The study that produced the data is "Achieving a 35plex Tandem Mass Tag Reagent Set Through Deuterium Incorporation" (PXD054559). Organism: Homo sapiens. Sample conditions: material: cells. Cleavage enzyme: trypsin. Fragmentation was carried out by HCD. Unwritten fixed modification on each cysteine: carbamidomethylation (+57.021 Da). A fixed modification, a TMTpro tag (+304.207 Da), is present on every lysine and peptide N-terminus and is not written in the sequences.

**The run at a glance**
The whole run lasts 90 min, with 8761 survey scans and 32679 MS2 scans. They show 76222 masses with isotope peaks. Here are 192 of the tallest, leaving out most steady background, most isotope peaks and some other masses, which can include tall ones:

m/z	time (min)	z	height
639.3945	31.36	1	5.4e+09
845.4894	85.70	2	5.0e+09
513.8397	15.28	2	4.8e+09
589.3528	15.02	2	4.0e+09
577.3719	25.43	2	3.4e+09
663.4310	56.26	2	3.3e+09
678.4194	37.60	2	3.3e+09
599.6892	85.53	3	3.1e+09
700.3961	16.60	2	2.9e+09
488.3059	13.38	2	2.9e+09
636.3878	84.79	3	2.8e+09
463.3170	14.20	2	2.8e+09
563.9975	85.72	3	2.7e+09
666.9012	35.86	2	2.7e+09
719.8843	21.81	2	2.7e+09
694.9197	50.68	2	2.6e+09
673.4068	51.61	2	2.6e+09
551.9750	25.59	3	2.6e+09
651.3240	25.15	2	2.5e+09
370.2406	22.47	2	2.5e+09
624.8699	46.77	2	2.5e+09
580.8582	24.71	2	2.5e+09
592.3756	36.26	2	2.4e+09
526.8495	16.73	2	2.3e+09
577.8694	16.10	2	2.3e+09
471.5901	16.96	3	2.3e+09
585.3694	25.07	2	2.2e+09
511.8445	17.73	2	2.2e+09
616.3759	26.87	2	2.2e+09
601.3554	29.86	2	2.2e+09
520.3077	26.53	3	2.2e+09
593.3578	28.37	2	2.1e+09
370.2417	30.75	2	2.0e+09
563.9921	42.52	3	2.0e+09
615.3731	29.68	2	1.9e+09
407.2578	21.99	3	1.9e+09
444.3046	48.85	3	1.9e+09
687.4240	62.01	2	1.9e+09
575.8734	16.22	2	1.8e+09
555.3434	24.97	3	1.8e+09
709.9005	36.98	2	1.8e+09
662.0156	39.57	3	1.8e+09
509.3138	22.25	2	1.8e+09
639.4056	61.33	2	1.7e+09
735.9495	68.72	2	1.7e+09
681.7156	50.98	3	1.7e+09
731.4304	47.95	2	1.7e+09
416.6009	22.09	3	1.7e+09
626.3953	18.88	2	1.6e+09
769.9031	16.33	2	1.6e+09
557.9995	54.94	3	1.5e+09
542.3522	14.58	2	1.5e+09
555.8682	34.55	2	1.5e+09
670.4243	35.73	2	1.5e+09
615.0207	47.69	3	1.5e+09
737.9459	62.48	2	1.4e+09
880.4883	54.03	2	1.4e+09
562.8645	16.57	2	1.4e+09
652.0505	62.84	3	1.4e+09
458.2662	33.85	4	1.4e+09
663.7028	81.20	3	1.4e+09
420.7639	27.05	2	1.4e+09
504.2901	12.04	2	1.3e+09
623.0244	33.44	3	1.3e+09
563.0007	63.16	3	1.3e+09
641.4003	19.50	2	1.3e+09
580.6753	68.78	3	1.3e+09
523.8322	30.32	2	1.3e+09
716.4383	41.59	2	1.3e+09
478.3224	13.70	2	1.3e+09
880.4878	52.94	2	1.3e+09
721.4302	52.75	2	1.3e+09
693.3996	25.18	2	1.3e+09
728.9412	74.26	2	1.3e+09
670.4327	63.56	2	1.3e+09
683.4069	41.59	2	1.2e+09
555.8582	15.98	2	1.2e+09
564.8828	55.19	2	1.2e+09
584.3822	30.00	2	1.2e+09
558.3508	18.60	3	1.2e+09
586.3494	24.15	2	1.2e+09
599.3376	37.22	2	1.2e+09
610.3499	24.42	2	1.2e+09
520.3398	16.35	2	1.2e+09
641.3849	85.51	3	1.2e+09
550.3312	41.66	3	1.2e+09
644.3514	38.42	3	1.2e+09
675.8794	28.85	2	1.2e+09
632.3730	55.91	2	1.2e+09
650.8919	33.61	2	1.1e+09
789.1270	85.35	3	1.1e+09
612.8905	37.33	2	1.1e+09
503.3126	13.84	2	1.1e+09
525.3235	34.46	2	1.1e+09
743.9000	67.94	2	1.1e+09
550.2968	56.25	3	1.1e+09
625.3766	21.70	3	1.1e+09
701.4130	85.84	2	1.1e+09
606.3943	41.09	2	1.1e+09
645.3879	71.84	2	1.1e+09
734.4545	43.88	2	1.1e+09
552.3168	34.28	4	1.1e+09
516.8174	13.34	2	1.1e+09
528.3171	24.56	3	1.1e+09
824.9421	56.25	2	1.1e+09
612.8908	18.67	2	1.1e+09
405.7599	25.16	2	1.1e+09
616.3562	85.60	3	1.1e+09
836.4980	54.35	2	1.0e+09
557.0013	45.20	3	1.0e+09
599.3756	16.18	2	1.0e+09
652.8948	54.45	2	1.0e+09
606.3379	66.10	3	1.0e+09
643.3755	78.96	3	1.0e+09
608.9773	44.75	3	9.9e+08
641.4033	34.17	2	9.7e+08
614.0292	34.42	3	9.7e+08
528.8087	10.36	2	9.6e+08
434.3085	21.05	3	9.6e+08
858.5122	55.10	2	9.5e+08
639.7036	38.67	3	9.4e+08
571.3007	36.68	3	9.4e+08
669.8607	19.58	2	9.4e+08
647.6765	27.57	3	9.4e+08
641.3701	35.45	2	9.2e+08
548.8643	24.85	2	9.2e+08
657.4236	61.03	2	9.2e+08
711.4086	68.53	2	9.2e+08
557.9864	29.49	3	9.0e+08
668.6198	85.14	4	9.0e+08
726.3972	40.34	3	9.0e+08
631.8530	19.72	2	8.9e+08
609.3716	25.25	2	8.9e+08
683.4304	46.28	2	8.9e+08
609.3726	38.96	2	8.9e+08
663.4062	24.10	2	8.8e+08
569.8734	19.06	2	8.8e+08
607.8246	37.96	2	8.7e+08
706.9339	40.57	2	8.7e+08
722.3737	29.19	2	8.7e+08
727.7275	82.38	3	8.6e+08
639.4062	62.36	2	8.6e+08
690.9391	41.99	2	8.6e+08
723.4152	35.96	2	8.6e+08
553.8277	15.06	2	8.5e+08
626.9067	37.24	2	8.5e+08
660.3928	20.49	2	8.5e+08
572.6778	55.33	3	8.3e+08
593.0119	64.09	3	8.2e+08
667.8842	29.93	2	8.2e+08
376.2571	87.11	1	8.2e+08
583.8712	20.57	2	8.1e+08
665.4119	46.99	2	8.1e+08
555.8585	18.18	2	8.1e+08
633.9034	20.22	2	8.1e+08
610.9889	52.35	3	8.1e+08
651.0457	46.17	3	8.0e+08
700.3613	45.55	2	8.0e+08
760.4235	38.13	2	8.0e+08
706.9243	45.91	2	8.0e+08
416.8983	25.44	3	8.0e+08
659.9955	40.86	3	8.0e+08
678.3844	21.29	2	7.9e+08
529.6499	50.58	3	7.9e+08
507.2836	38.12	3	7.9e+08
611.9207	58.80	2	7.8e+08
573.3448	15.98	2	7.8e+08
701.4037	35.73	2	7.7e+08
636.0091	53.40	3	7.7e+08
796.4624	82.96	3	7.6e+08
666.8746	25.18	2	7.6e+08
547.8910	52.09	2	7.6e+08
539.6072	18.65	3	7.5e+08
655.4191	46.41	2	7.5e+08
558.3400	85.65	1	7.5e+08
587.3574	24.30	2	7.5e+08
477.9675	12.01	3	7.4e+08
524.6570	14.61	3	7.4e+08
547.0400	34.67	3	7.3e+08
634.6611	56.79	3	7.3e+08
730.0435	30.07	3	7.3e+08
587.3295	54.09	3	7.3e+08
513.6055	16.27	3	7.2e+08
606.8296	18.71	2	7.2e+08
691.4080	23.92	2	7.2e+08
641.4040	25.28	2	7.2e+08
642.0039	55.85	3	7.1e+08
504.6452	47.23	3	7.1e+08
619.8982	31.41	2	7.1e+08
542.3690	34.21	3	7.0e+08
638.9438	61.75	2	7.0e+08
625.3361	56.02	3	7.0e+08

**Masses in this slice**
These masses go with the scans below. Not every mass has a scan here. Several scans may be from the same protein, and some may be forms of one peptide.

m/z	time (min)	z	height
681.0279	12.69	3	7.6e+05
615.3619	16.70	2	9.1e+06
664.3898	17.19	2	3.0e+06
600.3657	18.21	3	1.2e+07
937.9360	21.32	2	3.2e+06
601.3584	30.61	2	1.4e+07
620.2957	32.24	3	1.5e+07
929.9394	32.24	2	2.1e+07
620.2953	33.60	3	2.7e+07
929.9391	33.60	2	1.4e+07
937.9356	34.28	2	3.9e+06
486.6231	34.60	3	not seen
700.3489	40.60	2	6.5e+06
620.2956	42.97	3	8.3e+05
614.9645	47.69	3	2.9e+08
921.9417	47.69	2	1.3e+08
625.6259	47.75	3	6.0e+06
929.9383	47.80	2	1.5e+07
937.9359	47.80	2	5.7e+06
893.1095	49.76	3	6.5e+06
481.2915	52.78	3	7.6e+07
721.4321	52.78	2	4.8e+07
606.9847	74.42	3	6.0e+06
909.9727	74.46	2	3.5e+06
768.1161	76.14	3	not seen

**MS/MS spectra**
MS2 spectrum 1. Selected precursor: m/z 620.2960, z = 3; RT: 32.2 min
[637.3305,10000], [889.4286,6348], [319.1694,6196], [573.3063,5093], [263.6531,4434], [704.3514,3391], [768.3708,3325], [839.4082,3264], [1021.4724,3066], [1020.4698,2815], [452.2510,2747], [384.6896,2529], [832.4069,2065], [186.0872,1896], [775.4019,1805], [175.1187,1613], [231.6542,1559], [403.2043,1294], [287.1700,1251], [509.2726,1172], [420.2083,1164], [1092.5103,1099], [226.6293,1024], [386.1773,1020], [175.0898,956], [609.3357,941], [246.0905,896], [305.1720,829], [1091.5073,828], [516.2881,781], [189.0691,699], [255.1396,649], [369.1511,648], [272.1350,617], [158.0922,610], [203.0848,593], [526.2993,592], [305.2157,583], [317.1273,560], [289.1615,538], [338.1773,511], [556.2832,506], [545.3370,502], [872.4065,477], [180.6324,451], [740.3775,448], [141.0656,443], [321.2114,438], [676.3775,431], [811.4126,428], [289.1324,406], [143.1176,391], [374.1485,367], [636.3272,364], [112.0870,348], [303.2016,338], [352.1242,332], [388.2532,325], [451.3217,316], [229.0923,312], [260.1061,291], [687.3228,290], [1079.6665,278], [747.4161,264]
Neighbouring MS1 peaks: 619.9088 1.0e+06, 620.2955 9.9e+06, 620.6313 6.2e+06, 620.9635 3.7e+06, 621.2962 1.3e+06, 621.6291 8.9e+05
Peak labels:
m/z 175.1187: y1+
m/z 289.1615: y2+
m/z 403.2043: y3+
m/z 516.2881: y4+
m/z 573.3063: y5+
m/z 704.3514: y6+
m/z 832.4069: y8+
m/z 889.4286: y9+
m/z 1020.4698: y10+
m/z 1091.5073: y11+
m/z 452.2510: b1+
m/z 509.2726: b2+
m/z 637.3305: b3+
m/z 768.3708: b4+
m/z 839.4082: b5+
m/z 158.0922: y1-NH3+
m/z 272.1350: y2-NH3+
m/z 386.1773: y3-NH3+
m/z 556.2832: y5-NH3+
m/z 687.3228: y6-NH3+
m/z 872.4065: y9-NH3+
m/z 609.3357: a3+
m/z 740.3775: a4+
m/z 811.4126: a5+
m/z 175.0898: internal MA-CO
m/z 186.0872: internal GQ
m/z 189.0691: internal MG
m/z 203.0848: internal MA
m/z 229.0923: internal NN
m/z 246.0905: internal MGG
m/z 260.1061: internal QM
m/z 317.1273: internal GQM
m/z 112.0870: Imm-R-NH3
m/z 305.2157: whole tag
m/z 1021.4724: y10+ 13C
m/z 1092.5103: y11+ 13C
Peptide: M(ox)GQMAMGGAMGINNR [confident]
From: Non-POU domain-containing octamer-binding protein (NONO, Q15233)

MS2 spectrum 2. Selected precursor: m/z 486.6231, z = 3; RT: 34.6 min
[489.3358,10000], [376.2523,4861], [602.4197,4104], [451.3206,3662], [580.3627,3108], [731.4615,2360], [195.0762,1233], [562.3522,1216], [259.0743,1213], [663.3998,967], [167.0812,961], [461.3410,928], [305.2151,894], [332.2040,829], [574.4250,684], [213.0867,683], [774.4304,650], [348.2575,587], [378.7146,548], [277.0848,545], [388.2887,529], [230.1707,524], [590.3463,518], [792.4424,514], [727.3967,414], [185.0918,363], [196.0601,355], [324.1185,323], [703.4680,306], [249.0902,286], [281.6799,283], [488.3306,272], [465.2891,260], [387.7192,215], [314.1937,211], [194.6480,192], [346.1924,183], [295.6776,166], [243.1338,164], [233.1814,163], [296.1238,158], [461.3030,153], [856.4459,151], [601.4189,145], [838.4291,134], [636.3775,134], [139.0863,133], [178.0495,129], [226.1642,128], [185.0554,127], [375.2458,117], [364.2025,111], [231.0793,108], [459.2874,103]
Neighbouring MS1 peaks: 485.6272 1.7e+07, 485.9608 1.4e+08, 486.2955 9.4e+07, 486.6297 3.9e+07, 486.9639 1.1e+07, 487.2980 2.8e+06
Peak labels:
m/z 451.3206: y1+
m/z 226.1642: y1++
m/z 580.3627: y2+
m/z 727.3967: y3+
m/z 364.2025: y3++
m/z 856.4459: y4+
m/z 376.2523: b1+
m/z 489.3358: b2+
m/z 602.4197: b3+
m/z 731.4615: b4+
m/z 562.3522: y2-H2O+
m/z 281.6799: y2-H2O++
m/z 663.3998: y3-CH4SO+
m/z 332.2040: y3-CH4SO++
m/z 792.4424: y4-CH4SO+
m/z 838.4291: y4-H2O+
m/z 348.2575: a1+
m/z 461.3410: a2+
m/z 574.4250: a3+
m/z 703.4680: a4+
m/z 465.2891: parent-CH4SO+++
m/z 243.1338: internal IE
m/z 249.0902: internal EM(ox)-CO
m/z 259.0743: internal EM(ox)-H2O
m/z 277.0848: internal EM(ox)
m/z 305.2151: whole tag
Peptide: ALIEM(ox)EK [confident]
From: Non-POU domain-containing octamer-binding protein (NONO, Q15233)

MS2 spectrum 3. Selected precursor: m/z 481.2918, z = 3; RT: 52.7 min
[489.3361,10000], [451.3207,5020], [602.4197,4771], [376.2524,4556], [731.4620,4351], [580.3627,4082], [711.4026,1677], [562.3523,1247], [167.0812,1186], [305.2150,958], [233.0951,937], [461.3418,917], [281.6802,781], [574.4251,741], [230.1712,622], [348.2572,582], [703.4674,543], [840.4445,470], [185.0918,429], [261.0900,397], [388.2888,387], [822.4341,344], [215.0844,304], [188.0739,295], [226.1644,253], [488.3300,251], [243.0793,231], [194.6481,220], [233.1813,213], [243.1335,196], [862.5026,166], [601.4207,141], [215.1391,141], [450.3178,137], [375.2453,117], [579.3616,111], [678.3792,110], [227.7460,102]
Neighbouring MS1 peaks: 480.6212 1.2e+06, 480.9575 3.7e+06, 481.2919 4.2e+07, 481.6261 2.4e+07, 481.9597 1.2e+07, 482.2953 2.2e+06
Compared with scan 2, this peptide measures about 15.99 Da lighter. Shared peaks include scan 2's b1+, b2+, b3+, b4+, y1+, y1++ and y2+. Shifted by that mass: scan 2's y3+ to 711.4026, y4+ to 840.4445.
Peak labels:
m/z 451.3207: y1+
m/z 226.1644: y1++
m/z 580.3627: y2+
m/z 711.4026: y3+
m/z 840.4445: y4+
m/z 376.2524: b1+
m/z 489.3361: b2+
m/z 602.4197: b3+
m/z 731.4620: b4+
m/z 862.5026: b5+
m/z 562.3523: y2-H2O+
m/z 281.6802: y2-H2O++
m/z 822.4341: y4-H2O+
m/z 348.2572: a1+
m/z 461.3418: a2+
m/z 574.4251: a3+
m/z 703.4674: a4+
m/z 215.1391: internal IE-CO
m/z 233.0951: internal EM-CO
m/z 243.0793: internal EM-H2O
m/z 243.1335: internal IE
m/z 261.0900: internal EM
m/z 305.2150: whole tag
Peptide: ALIEMEK [confident]
From: Non-POU domain-containing octamer-binding protein (NONO, Q15233)

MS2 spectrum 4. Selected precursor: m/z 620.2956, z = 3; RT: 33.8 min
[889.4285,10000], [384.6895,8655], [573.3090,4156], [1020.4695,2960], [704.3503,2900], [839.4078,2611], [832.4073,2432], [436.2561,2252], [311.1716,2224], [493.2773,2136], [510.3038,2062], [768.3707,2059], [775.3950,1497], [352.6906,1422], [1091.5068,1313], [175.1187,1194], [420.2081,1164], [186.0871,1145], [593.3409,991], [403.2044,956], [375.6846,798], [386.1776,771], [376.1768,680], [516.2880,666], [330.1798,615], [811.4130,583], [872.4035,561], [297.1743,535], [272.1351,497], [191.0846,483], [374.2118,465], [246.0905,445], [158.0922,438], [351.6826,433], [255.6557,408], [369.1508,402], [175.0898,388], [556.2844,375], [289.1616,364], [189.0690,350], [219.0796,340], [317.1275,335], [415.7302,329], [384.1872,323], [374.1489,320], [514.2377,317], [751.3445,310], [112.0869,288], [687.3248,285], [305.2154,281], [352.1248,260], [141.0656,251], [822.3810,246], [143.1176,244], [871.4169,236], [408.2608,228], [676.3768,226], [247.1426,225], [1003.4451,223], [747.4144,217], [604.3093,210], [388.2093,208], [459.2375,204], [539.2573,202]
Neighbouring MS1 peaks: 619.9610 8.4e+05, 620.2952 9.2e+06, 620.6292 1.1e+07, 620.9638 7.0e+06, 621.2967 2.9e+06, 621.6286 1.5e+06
The same precursor as scan 1, but 2 min later. A modification may sit on another residue here, which would move the fragments between the two sites. Shared peaks include scan 1's y3+, y4+, y5+, y6+, y8+, y9+, y10+ and y11+.
Peak labels:
m/z 175.1187: y1+
m/z 289.1616: y2+
m/z 403.2044: y3+
m/z 516.2880: y4+
m/z 573.3090: y5+
m/z 704.3503: y6+
m/z 832.4073: y8+
m/z 889.4285: y9+
m/z 1020.4695: y10+
m/z 1091.5068: y11+
m/z 436.2561: b1+
m/z 493.2773: b2+
m/z 768.3707: b4+
m/z 839.4078: b5+
m/z 158.0922: y1-NH3+
m/z 272.1351: y2-NH3+
m/z 386.1776: y3-NH3+
m/z 556.2844: y5-NH3+
m/z 687.3248: y6-NH3+
m/z 872.4035: y9-NH3+
m/z 1003.4451: y10-NH3+
m/z 604.3093: b3-NH3+
m/z 751.3445: b4-NH3+
m/z 822.3810: b5-NH3+
m/z 408.2608: a1+
m/z 593.3409: a3+
m/z 811.4130: a5+
m/z 186.0871: internal GQ
m/z 189.0690: internal MG
m/z 191.0846: internal M(ox)A-CO
m/z 219.0796: internal M(ox)A
m/z 246.0905: internal MGG
m/z 317.1275: internal AMGG
m/z 112.0869: Imm-R-NH3
m/z 305.2154: whole tag
Peptide: MGQM(ox)AMGGAMGINNR [confident]
From: Non-POU domain-containing octamer-binding protein (NONO, Q15233)

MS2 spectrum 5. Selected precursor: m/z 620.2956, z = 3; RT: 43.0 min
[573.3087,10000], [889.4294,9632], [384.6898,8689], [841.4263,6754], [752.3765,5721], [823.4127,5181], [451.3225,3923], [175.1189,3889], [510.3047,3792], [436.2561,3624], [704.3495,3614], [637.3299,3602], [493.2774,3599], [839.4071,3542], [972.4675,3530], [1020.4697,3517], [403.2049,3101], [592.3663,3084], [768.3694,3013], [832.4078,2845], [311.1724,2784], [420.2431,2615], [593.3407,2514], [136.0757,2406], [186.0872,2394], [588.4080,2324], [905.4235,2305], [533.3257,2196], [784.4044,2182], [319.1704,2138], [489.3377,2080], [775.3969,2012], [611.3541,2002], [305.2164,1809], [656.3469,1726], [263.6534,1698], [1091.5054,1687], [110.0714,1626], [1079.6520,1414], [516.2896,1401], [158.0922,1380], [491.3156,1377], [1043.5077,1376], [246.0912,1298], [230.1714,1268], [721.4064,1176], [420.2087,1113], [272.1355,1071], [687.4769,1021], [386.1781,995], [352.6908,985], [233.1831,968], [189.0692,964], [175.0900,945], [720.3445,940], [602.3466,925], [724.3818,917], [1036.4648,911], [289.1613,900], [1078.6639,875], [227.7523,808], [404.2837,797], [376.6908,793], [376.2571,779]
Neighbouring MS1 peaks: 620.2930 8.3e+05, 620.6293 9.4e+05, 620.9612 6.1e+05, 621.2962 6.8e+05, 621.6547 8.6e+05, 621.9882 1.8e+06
Same precursor as scan 4, but 9 min later. The peaks in common include that scan's y3+, y4+, y5+, y6+, y8+, y9+, y10+ and y11+.
Peak labels:
m/z 175.1189: y1+
m/z 289.1613: y2+
m/z 403.2049: y3+
m/z 516.2896: y4+
m/z 573.3087: y5+
m/z 704.3495: y6+
m/z 832.4078: y8+
m/z 889.4294: y9+
m/z 1020.4697: y10+
m/z 1091.5054: y11+
m/z 436.2561: b1+
m/z 493.2774: b2+
m/z 768.3694: b4+
m/z 839.4071: b5+
m/z 158.0922: y1-NH3+
m/z 272.1355: y2-NH3+
m/z 386.1781: y3-NH3+
m/z 593.3407: a3+
m/z 186.0872: internal GGA
m/z 246.0912: internal MGG
m/z 305.2164: whole tag
Peptide: MGQM(ox)AMGGAMGINNR [tentative]; else M(ox)GQMAMGGAMGINNR [tentative]
From: Non-POU domain-containing octamer-binding protein (NONO, Q15233)

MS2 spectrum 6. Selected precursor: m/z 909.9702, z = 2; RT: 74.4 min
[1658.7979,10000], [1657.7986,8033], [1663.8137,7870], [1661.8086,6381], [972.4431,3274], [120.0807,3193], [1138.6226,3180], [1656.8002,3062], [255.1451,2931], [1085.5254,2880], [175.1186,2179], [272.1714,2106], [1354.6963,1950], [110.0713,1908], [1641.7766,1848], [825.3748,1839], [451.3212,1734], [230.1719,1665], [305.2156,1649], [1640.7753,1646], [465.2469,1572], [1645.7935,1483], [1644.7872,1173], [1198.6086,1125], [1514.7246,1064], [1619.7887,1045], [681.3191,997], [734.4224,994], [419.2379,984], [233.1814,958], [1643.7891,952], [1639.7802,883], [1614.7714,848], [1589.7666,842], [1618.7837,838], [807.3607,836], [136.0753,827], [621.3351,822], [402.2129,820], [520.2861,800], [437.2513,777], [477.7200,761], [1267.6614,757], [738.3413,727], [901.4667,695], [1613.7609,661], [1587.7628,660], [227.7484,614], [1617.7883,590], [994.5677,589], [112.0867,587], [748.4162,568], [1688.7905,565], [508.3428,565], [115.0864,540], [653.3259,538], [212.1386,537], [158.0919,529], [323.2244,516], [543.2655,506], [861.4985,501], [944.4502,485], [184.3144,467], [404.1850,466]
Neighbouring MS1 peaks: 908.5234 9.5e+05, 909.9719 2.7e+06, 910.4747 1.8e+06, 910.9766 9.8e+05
Peak labels:
m/z 175.1186: y1+
m/z 272.1714: y2+
m/z 419.2379: y3+
m/z 520.2861: y4+
m/z 621.3351: y5+
m/z 734.4224: y6+
m/z 994.5677: y8+
m/z 1138.6226: y10+
m/z 1267.6614: y11+
m/z 1354.6963: y12+
m/z 465.2469: b1+
m/z 681.3191: b3+
m/z 738.3413: b4+
m/z 825.3748: b5+
m/z 972.4431: b6+
m/z 1085.5254: b7+
m/z 1198.6086: b8+
m/z 158.0919: y1-NH3+
m/z 255.1451: y2-NH3+
m/z 402.2129: y3-NH3+
m/z 807.3607: b5-H2O+
m/z 437.2513: a1+
m/z 653.3259: a3+
m/z 944.4502: a6+
m/z 901.4667: parent-NH3++
m/z 112.0867: Imm-R-NH3
m/z 120.0807: Imm-F
m/z 305.2156: whole tag
Peptide: CSEGSFLLTTFPR [confident]
From: Non-POU domain-containing octamer-binding protein (NONO, Q15233)

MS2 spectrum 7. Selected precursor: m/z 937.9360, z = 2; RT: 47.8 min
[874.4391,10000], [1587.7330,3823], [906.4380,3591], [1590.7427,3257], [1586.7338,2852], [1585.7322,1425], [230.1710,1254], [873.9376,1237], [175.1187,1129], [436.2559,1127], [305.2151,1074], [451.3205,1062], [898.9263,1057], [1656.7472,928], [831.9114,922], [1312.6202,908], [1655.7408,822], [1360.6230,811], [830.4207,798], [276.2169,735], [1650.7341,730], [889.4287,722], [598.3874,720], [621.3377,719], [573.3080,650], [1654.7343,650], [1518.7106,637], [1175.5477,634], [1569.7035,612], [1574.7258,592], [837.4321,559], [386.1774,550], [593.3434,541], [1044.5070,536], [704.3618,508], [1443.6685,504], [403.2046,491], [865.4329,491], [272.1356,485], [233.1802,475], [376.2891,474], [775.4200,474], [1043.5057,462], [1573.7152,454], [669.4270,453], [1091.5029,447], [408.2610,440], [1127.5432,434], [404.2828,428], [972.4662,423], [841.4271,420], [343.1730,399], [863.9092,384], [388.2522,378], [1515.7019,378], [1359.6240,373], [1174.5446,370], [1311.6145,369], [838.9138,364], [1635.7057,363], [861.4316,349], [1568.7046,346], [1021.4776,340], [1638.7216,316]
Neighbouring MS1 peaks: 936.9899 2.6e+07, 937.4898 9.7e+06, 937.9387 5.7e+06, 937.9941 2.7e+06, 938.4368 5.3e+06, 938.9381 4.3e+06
Compared with scan 1, this peptide measures about 15.99 Da heavier. The peaks in common include scan 1's y1+, y3+, y5+, y6+ and y9+.
Peak labels:
m/z 175.1187: y1+
m/z 403.2046: y3+
m/z 573.3080: y5+
m/z 704.3618: y6+
m/z 889.4287: y9+
m/z 436.2559: b1+
m/z 621.3377: b3+
m/z 1586.7338: b13+
m/z 272.1356: y2-NH3+
m/z 386.1774: y3-NH3+
m/z 972.4662: y10-CH4SO+
m/z 1043.5057: y11-CH4SO+
m/z 1568.7046: b13-H2O+
m/z 1569.7035: b13-NH3+
m/z 408.2610: a1+
m/z 593.3434: a3+
m/z 305.2151: whole tag
m/z 1044.5070: y11-CH4SO+ 13C
m/z 1587.7330: b13+ 13C
Peptide: MGQM(ox)AM(ox)GGAMGINNR [fairly confident]
From: Non-POU domain-containing octamer-binding protein (NONO, Q15233)

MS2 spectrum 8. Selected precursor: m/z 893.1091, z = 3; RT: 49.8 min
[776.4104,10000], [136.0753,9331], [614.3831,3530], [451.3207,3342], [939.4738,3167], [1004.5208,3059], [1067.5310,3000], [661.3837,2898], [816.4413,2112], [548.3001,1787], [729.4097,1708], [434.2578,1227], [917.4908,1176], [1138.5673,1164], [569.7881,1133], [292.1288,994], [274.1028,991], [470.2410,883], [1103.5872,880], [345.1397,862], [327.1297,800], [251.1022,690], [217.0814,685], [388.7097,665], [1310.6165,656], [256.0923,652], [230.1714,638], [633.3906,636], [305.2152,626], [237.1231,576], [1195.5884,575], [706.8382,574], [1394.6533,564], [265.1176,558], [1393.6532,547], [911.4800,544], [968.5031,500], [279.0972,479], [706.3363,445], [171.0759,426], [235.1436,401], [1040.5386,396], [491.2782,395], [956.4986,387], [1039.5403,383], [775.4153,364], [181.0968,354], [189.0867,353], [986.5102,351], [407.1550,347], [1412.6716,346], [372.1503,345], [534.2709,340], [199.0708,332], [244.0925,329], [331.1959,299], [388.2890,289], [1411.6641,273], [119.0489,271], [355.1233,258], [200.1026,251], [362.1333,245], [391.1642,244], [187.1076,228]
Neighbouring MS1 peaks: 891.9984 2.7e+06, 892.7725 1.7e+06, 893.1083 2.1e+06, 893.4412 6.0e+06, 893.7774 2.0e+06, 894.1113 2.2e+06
Peak labels:
m/z 451.3207: y1+
m/z 614.3831: y2+
m/z 729.4097: y3+
m/z 816.4413: y4+
m/z 917.4908: y5+
m/z 1004.5208: y6+
m/z 1103.5872: y7+
m/z 434.2578: b1+
m/z 491.2782: b2+
m/z 548.3001: b3+
m/z 661.3837: b4+
m/z 776.4104: b5+
m/z 939.4738: b6+
m/z 1067.5310: b7+
m/z 1138.5673: b8+
m/z 1195.5884: b9+
m/z 1310.6165: b10+
m/z 1411.6641: b11+
m/z 986.5102: y6-H2O+
m/z 1393.6532: b11-H2O+
m/z 633.3906: a4+
m/z 911.4800: a6+
m/z 1039.5403: a7+
m/z 171.0759: internal ST-H2O
m/z 187.1076: internal VS
m/z 189.0867: internal ST
m/z 199.0708: internal DT-H2O
m/z 200.1026: internal QA
m/z 217.0814: internal DT
m/z 237.1231: internal TY-CO
m/z 244.0925: internal AGD
m/z 251.1022: internal DY-CO
m/z 256.0923: internal GDT-H2O
m/z 265.1176: internal TY
m/z 274.1028: internal GDT
m/z 279.0972: internal DY
m/z 292.1288: internal YQ
m/z 345.1397: internal AGDT
m/z 372.1503: internal QAGD
m/z 407.1550: internal DYQ
m/z 136.0753: Imm-Y
m/z 305.2152: whole tag
m/z 1040.5386: a7+ 13C
m/z 1394.6533: b11-H2O+ 13C
m/z 1412.6716: b11+ 13C
Peptide: EGGIDYQAGDTYVSTSDYK [confident]
From: Cyclin-dependent kinase 13 (CDK13, Q14004)

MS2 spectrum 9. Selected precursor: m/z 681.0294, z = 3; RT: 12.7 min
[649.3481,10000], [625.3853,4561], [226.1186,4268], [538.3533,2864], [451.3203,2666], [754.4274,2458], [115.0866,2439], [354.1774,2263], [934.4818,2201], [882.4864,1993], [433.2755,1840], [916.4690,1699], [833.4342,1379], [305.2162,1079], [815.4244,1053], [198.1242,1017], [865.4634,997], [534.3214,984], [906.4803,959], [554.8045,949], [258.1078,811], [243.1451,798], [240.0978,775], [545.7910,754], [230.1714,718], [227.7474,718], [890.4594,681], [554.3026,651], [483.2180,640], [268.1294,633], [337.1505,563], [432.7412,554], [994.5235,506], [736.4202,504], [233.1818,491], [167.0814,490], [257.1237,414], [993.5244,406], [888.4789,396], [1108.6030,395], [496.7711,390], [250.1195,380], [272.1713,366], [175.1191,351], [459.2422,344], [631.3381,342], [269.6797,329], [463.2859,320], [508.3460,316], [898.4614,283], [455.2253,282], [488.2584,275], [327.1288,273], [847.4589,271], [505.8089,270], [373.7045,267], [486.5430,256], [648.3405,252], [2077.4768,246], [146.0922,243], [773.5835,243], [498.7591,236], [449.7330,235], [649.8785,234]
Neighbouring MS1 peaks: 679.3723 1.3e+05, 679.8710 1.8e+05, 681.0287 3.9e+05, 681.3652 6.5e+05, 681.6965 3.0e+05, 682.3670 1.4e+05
Peak labels:
m/z 451.3203: y1+
m/z 538.3533: y2+
m/z 269.6797: y2++
m/z 625.3853: y3+
m/z 754.4274: y4+
m/z 882.4864: y5+
m/z 554.3026: y7++
m/z 648.3405: y9++
m/z 433.2755: b1+
m/z 534.3214: b2+
m/z 649.3481: b3+
m/z 833.4342: b5+
m/z 934.4818: b6+
m/z 736.4202: y4-H2O+
m/z 865.4634: y5-NH3+
m/z 432.7412: y5-H2O++
m/z 993.5244: y6-NH3+
m/z 496.7711: y6-H2O++
m/z 545.7910: y7-NH3++
m/z 631.3381: b3-H2O+
m/z 815.4244: b5-H2O+
m/z 916.4690: b6-H2O+
m/z 906.4803: a6+
m/z 198.1242: internal PQ-CO
m/z 226.1186: internal PQ
m/z 240.0978: internal QE-H2O
m/z 257.1237: internal QQ
m/z 258.1078: internal QE
m/z 354.1774: internal PQQ
m/z 455.2253: internal TPQQ
m/z 483.2180: internal PQQE
m/z 305.2162: whole tag
m/z 994.5235: y6-NH3+ 13C
Peptide: QTDPSTPQQESSK [confident]
From: Cyclin-dependent kinase 13 (CDK13, Q14004)

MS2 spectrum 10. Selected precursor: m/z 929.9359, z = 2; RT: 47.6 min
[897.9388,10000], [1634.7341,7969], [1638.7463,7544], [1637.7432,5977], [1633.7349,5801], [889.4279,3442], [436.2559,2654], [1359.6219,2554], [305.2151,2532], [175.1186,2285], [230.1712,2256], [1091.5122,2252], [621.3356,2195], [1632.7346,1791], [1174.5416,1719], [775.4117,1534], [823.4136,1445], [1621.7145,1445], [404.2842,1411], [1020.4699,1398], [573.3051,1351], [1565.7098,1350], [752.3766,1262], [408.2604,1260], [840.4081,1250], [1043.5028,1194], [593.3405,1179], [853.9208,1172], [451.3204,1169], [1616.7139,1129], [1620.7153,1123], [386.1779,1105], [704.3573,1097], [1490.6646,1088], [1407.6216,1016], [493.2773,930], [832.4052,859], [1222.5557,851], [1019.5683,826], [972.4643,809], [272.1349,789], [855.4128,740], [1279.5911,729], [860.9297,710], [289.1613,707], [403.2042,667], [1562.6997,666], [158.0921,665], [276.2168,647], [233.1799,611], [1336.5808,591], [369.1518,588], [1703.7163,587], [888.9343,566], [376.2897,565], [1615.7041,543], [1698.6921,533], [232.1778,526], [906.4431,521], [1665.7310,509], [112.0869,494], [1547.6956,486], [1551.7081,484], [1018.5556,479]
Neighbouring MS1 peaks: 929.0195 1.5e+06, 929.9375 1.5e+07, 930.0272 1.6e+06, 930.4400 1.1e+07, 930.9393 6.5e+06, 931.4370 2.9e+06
Same neutral mass as scan 4, at another charge, but 14 min later. A modification may sit on another residue here, which would move the fragments between the two sites. Shared peaks include that scan's b2+, y1+, y2+, y3+, y5+, y6+, y8+ and y9+.
Peak labels:
m/z 175.1186: y1+
m/z 289.1613: y2+
m/z 403.2042: y3+
m/z 573.3051: y5+
m/z 704.3573: y6+
m/z 832.4052: y8+
m/z 889.4279: y9+
m/z 436.2559: b1+
m/z 493.2773: b2+
m/z 621.3356: b3+
m/z 752.3766: b4+
m/z 823.4136: b5+
m/z 158.0921: y1-NH3+
m/z 272.1349: y2-NH3+
m/z 386.1779: y3-NH3+
m/z 972.4643: y10-CH4SO+
m/z 1043.5028: y11-CH4SO+
m/z 1174.5416: y12-CH4SO+
m/z 1359.6219: y14-CH4SO+
m/z 906.4431: b6-CH4SO+
m/z 1279.5911: b11-CH4SO+
m/z 408.2604: a1+
m/z 593.3405: a3+
m/z 897.9388: parent-CH4SO++
m/z 112.0869: Imm-R-NH3
m/z 305.2151: whole tag
Peptide: MGQMAM(ox)GGAMGINNR [leaning]; else MGQM(ox)AMGGAMGINNR [doubtful]
From: Non-POU domain-containing octamer-binding protein (NONO, Q15233)

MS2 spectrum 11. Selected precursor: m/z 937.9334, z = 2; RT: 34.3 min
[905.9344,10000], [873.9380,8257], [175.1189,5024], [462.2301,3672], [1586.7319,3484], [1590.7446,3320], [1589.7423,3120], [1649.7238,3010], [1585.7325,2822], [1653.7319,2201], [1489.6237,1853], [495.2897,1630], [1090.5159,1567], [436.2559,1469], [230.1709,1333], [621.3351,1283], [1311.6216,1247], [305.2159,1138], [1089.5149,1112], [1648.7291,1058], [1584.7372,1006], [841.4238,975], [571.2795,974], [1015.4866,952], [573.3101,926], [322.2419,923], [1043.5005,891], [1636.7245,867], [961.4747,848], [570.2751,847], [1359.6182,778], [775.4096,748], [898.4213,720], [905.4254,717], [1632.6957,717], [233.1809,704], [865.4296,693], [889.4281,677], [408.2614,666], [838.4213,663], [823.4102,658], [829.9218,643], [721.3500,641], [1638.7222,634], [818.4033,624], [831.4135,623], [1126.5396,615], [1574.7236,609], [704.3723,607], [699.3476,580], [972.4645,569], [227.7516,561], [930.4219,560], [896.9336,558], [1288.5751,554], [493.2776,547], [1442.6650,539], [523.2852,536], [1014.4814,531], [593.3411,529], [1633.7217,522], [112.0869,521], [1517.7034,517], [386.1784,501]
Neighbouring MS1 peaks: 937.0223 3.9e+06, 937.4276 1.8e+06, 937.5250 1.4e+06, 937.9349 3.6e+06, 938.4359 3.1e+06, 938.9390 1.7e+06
The same precursor as scan 7, but 14 min earlier. A modification may sit on another residue here, which would move the fragments between the two sites. Shared peaks include scan 7's b1+, b3+, y1+ and y5+.
Peak labels:
m/z 175.1189: y1+
m/z 573.3101: y5+
m/z 905.4254: y9+
m/z 436.2559: b1+
m/z 493.2776: b2+
m/z 621.3351: b3+
m/z 823.4102: b5+
m/z 386.1784: y3-NH3+
m/z 841.4238: y9-CH4SO+
m/z 408.2614: a1+
m/z 593.3411: a3+
m/z 905.9344: parent-CH4SO++
m/z 112.0869: Imm-R-NH3
m/z 305.2159: whole tag
Peptide: MGQMAM(ox)GGAM(ox)GINNR [fairly confident]; else MGQM(ox)AM(ox)GGAMGINNR [doubtful]; else MGQM(ox)AMGGAM(ox)GINNR [doubtful]
From: Non-POU domain-containing octamer-binding protein (NONO, Q15233)

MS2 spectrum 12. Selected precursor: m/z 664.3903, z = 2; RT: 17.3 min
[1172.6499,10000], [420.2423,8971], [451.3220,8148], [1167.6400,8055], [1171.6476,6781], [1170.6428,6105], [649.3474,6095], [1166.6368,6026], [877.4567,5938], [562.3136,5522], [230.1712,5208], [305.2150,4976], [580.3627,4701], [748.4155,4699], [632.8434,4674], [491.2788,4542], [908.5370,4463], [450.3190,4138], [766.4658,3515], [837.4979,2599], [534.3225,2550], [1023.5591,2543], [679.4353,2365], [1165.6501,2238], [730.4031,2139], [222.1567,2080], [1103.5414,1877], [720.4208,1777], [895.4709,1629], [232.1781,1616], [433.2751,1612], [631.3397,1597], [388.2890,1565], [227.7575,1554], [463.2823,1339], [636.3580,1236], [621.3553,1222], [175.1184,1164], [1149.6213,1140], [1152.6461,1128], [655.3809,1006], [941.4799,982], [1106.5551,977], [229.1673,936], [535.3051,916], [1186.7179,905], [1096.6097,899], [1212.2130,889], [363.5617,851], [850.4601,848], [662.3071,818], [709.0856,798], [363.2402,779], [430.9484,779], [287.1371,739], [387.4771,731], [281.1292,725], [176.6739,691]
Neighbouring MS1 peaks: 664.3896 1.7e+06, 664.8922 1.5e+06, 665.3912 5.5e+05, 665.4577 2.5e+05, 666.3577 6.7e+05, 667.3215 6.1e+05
Peak labels:
m/z 451.3220: y1+
m/z 580.3627: y2+
m/z 679.4353: y3+
m/z 766.4658: y4+
m/z 837.4979: y5+
m/z 908.5370: y6+
m/z 420.2423: b1+
m/z 491.2788: b2+
m/z 562.3136: b3+
m/z 649.3474: b4+
m/z 748.4155: b5+
m/z 877.4567: b6+
m/z 631.3397: b4-H2O+
m/z 730.4031: b5-H2O+
m/z 463.2823: a2+
m/z 534.3225: a3+
m/z 621.3553: a4+
m/z 720.4208: a5+
m/z 655.3809: parent-H2O++
m/z 305.2150: whole tag
Peptide: DAASVEK [confident]
From: Heterogeneous nuclear ribonucleoprotein A/B (HNRNPAB, Q99729)

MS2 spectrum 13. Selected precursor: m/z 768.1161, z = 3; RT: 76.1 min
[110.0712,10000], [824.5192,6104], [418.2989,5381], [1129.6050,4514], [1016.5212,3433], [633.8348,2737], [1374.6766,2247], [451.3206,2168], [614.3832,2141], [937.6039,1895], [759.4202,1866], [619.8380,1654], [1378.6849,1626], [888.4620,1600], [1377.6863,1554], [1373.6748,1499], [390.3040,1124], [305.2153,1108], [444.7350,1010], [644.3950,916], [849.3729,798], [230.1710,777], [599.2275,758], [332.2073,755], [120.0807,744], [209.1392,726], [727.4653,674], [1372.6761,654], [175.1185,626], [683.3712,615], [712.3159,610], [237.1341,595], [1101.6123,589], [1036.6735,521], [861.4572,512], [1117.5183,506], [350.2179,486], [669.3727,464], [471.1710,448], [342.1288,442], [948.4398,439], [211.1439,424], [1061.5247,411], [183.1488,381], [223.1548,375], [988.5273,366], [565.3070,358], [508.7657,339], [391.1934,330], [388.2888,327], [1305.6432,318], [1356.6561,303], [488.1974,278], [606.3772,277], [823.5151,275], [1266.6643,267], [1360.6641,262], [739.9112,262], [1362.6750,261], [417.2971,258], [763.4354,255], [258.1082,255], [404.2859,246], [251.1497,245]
Peak labels:
m/z 451.3206: y1+
m/z 614.3832: y2+
m/z 727.4653: y3+
m/z 824.5192: y4+
m/z 937.6039: y5+
m/z 1036.6735: y6+
m/z 418.2989: b1+
m/z 644.3950: b3+
m/z 759.4202: b4+
m/z 888.4620: b5+
m/z 1016.5212: b6+
m/z 1129.6050: b7+
m/z 1266.6643: b8+
m/z 633.8348: b8++
m/z 683.3712: b9++
m/z 739.9112: b10++
m/z 390.3040: a1+
m/z 988.5273: a6+
m/z 1101.6123: a7+
m/z 183.1488: internal LP-CO
m/z 209.1392: internal HV-CO
m/z 211.1439: internal LP
m/z 223.1548: internal LH-CO
m/z 237.1341: internal HV
m/z 251.1497: internal LH
m/z 258.1082: internal EQ
m/z 342.1288: internal PED
m/z 350.2179: internal LHV
m/z 471.1710: internal PEDE
m/z 599.2275: internal PEDEQ
m/z 712.3159: internal PEDEQL
m/z 110.0712: Imm-H
m/z 305.2153: whole tag
Peptide: IPEDEQLHVLPLYK [confident]
From: Methylcytosine dioxygenase TET3 (TET3, O43151)

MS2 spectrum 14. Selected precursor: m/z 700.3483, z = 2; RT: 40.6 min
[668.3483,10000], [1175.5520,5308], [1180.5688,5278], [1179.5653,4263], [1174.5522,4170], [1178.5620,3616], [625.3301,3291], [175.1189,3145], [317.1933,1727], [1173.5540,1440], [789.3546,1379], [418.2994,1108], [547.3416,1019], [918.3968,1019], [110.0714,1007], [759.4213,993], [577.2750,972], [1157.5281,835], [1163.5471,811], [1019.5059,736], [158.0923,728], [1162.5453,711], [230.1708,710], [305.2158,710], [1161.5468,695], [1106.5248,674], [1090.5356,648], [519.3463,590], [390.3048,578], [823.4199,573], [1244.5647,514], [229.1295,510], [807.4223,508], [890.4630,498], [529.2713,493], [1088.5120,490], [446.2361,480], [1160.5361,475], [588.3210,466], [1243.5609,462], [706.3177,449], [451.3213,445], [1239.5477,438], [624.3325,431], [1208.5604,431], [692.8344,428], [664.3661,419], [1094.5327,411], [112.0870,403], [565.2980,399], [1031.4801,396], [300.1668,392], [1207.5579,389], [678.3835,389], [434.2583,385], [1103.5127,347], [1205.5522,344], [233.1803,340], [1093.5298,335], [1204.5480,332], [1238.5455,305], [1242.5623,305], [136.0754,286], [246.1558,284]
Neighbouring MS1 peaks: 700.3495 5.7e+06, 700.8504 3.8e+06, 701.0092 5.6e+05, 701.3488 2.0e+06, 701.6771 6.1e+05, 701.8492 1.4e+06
Peak labels:
m/z 175.1189: y1+
m/z 246.1558: y2+
m/z 317.1933: y3+
m/z 446.2361: y4+
m/z 577.2750: y5+
m/z 706.3177: y6+
m/z 418.2994: b1+
m/z 547.3416: b2+
m/z 823.4199: b4+
m/z 158.0923: y1-NH3+
m/z 229.1295: y2-NH3+
m/z 300.1668: y3-NH3+
m/z 789.3546: y7-CH4SO+
m/z 918.3968: y8-CH4SO+
m/z 759.4213: b4-CH4SO+
m/z 890.4630: b5-CH4SO+
m/z 1019.5059: b6-CH4SO+
m/z 1090.5356: b7-CH4SO+
m/z 1207.5579: b8-H2O+
m/z 390.3048: a1+
m/z 519.3463: a2+
m/z 668.3483: parent-CH4SO++
m/z 112.0870: Imm-R-NH3
m/z 305.2158: whole tag
m/z 1208.5604: b8-H2O+ 13C
Peptide: LEM(ox)EMEAAR [confident]
From: Non-POU domain-containing octamer-binding protein (NONO, Q15233)

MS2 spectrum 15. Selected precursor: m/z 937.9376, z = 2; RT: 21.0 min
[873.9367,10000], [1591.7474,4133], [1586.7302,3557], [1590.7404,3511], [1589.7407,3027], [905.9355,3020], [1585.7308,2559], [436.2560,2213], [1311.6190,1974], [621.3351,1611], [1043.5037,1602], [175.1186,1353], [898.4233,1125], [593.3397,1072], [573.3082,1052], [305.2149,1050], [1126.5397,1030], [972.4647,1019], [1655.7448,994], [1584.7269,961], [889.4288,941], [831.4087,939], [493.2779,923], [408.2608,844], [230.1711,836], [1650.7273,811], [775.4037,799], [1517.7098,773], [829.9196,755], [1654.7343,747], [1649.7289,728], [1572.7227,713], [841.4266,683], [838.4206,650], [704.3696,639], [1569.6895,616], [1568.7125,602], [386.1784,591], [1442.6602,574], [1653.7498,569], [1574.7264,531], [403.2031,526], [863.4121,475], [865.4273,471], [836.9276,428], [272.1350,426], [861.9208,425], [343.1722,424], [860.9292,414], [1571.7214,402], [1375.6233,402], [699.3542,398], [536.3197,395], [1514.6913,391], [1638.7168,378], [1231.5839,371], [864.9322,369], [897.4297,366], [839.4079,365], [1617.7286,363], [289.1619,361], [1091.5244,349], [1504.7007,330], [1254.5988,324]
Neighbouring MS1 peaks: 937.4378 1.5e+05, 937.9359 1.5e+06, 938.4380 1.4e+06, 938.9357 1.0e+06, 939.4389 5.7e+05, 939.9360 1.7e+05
Same precursor as scan 7, but 27 min earlier. Recurring here: scan 7's b1+, b3+, b13+, y1+, y3+, y5+ and y9+.
Peak labels:
m/z 175.1186: y1+
m/z 289.1619: y2+
m/z 403.2031: y3+
m/z 573.3082: y5+
m/z 889.4288: y9+
m/z 436.2560: b1+
m/z 493.2779: b2+
m/z 621.3351: b3+
m/z 839.4079: b5+
m/z 1586.7302: b13+
m/z 272.1350: y2-NH3+
m/z 386.1784: y3-NH3+
m/z 972.4647: y10-CH4SO+
m/z 1043.5037: y11-CH4SO+
m/z 1375.6233: y14-CH4SO+
m/z 704.3696: b4-CH4SO+
m/z 775.4037: b5-CH4SO+
m/z 1568.7125: b13-H2O+
m/z 1569.6895: b13-NH3+
m/z 408.2608: a1+
m/z 593.3397: a3+
m/z 905.9355: parent-CH4SO++
m/z 305.2149: whole tag
Peptide: MGQM(ox)AM(ox)GGAMGINNR [confident]
From: Non-POU domain-containing octamer-binding protein (NONO, Q15233)

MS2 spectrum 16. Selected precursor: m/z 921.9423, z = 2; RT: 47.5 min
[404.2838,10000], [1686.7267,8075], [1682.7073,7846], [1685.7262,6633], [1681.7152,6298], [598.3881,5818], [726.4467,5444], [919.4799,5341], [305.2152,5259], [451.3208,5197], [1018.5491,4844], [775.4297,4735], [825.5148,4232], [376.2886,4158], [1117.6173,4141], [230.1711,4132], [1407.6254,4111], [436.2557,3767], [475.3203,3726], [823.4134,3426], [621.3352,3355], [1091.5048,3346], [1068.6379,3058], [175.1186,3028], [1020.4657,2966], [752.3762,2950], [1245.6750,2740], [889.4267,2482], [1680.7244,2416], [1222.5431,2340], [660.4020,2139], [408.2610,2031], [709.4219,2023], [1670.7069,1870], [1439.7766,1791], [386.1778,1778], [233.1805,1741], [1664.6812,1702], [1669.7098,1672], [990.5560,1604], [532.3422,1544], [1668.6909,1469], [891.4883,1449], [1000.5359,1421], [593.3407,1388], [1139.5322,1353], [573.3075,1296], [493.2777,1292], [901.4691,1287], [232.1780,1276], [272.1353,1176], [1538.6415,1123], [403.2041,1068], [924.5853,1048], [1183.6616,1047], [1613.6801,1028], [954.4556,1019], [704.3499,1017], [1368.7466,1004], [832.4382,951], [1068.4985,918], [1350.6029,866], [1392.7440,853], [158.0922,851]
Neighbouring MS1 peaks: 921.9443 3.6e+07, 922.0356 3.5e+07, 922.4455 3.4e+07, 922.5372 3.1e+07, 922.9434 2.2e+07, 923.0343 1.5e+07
Against scan 4, the neutral mass is about 15.99 Da lighter. Recurring here: scan 4's b2+, y1+, y3+, y5+, y6+, y9+, y10+ and y11+. Moved by the same mass: that scan's b4+ to 752.3762, b5+ to 823.4134.
Peak labels:
m/z 175.1186: y1+
m/z 403.2041: y3+
m/z 573.3075: y5+
m/z 704.3499: y6+
m/z 889.4267: y9+
m/z 1020.4657: y10+
m/z 1091.5048: y11+
m/z 1222.5431: y12+
m/z 1350.6029: y13+
m/z 1407.6254: y14+
m/z 436.2557: b1+
m/z 493.2777: b2+
m/z 621.3352: b3+
m/z 752.3762: b4+
m/z 823.4134: b5+
m/z 954.4556: b6+
m/z 1068.4985: b8+
m/z 1139.5322: b9+
m/z 158.0922: y1-NH3+
m/z 272.1353: y2-NH3+
m/z 386.1778: y3-NH3+
m/z 408.2610: a1+
m/z 593.3407: a3+
m/z 305.2152: whole tag
Peptide: MGQMAMGGAMGINNR [confident]
From: Non-POU domain-containing octamer-binding protein (NONO, Q15233)

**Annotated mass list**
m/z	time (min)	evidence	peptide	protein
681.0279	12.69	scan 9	QTDPSTPQQESSK	CDK13
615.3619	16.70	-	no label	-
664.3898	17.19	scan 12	DAASVEK	HNRNPAB
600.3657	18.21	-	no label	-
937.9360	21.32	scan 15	MGQM(ox)AM(ox)GGAMGINNR	NONO
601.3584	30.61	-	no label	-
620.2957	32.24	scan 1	M(ox)GQMAMGGAMGINNR	NONO
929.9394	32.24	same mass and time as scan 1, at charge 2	M(ox)GQMAMGGAMGINNR	NONO
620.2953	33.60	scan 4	MGQM(ox)AMGGAMGINNR	NONO
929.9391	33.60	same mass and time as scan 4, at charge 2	MGQM(ox)AMGGAMGINNR	NONO
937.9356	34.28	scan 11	MGQMAM(ox)GGAM(ox)GINNR (site uncertain)	NONO
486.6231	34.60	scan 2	ALIEM(ox)EK	NONO
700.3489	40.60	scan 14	LEM(ox)EMEAAR	NONO
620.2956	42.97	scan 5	MGQM(ox)AMGGAMGINNR (site uncertain)	NONO
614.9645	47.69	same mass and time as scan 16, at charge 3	MGQMAMGGAMGINNR	NONO
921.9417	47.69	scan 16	MGQMAMGGAMGINNR	NONO
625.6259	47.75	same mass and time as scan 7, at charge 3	MGQM(ox)AM(ox)GGAMGINNR	NONO
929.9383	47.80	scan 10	MGQMAM(ox)GGAMGINNR (site uncertain)	NONO
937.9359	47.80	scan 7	MGQM(ox)AM(ox)GGAMGINNR	NONO
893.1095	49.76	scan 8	EGGIDYQAGDTYVSTSDYK	CDK13
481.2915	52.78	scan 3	ALIEMEK	NONO
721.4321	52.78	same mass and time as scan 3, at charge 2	ALIEMEK	NONO
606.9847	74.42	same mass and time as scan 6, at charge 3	CSEGSFLLTTFPR	NONO
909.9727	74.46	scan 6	CSEGSFLLTTFPR	NONO
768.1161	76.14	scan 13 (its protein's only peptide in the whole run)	IPEDEQLHVLPLYK	TET3 (rests on one peptide)

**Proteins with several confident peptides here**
- Scans 1, 2, 3, 4, 5, 6, 7, 10, 11, 14, 15 and 16: 4 peptides of Non-POU domain-containing octamer-binding protein (NONO, Q15233). These scans cover residues 208-220, 273-279, 296-304 and 384-398 of its 471 residues.
- Scans 8 and 9: 2 peptides of Cyclin-dependent kinase 13 (CDK13, Q14004). These scans cover residues 1142-1154 and 1318-1336 of its 1512 residues.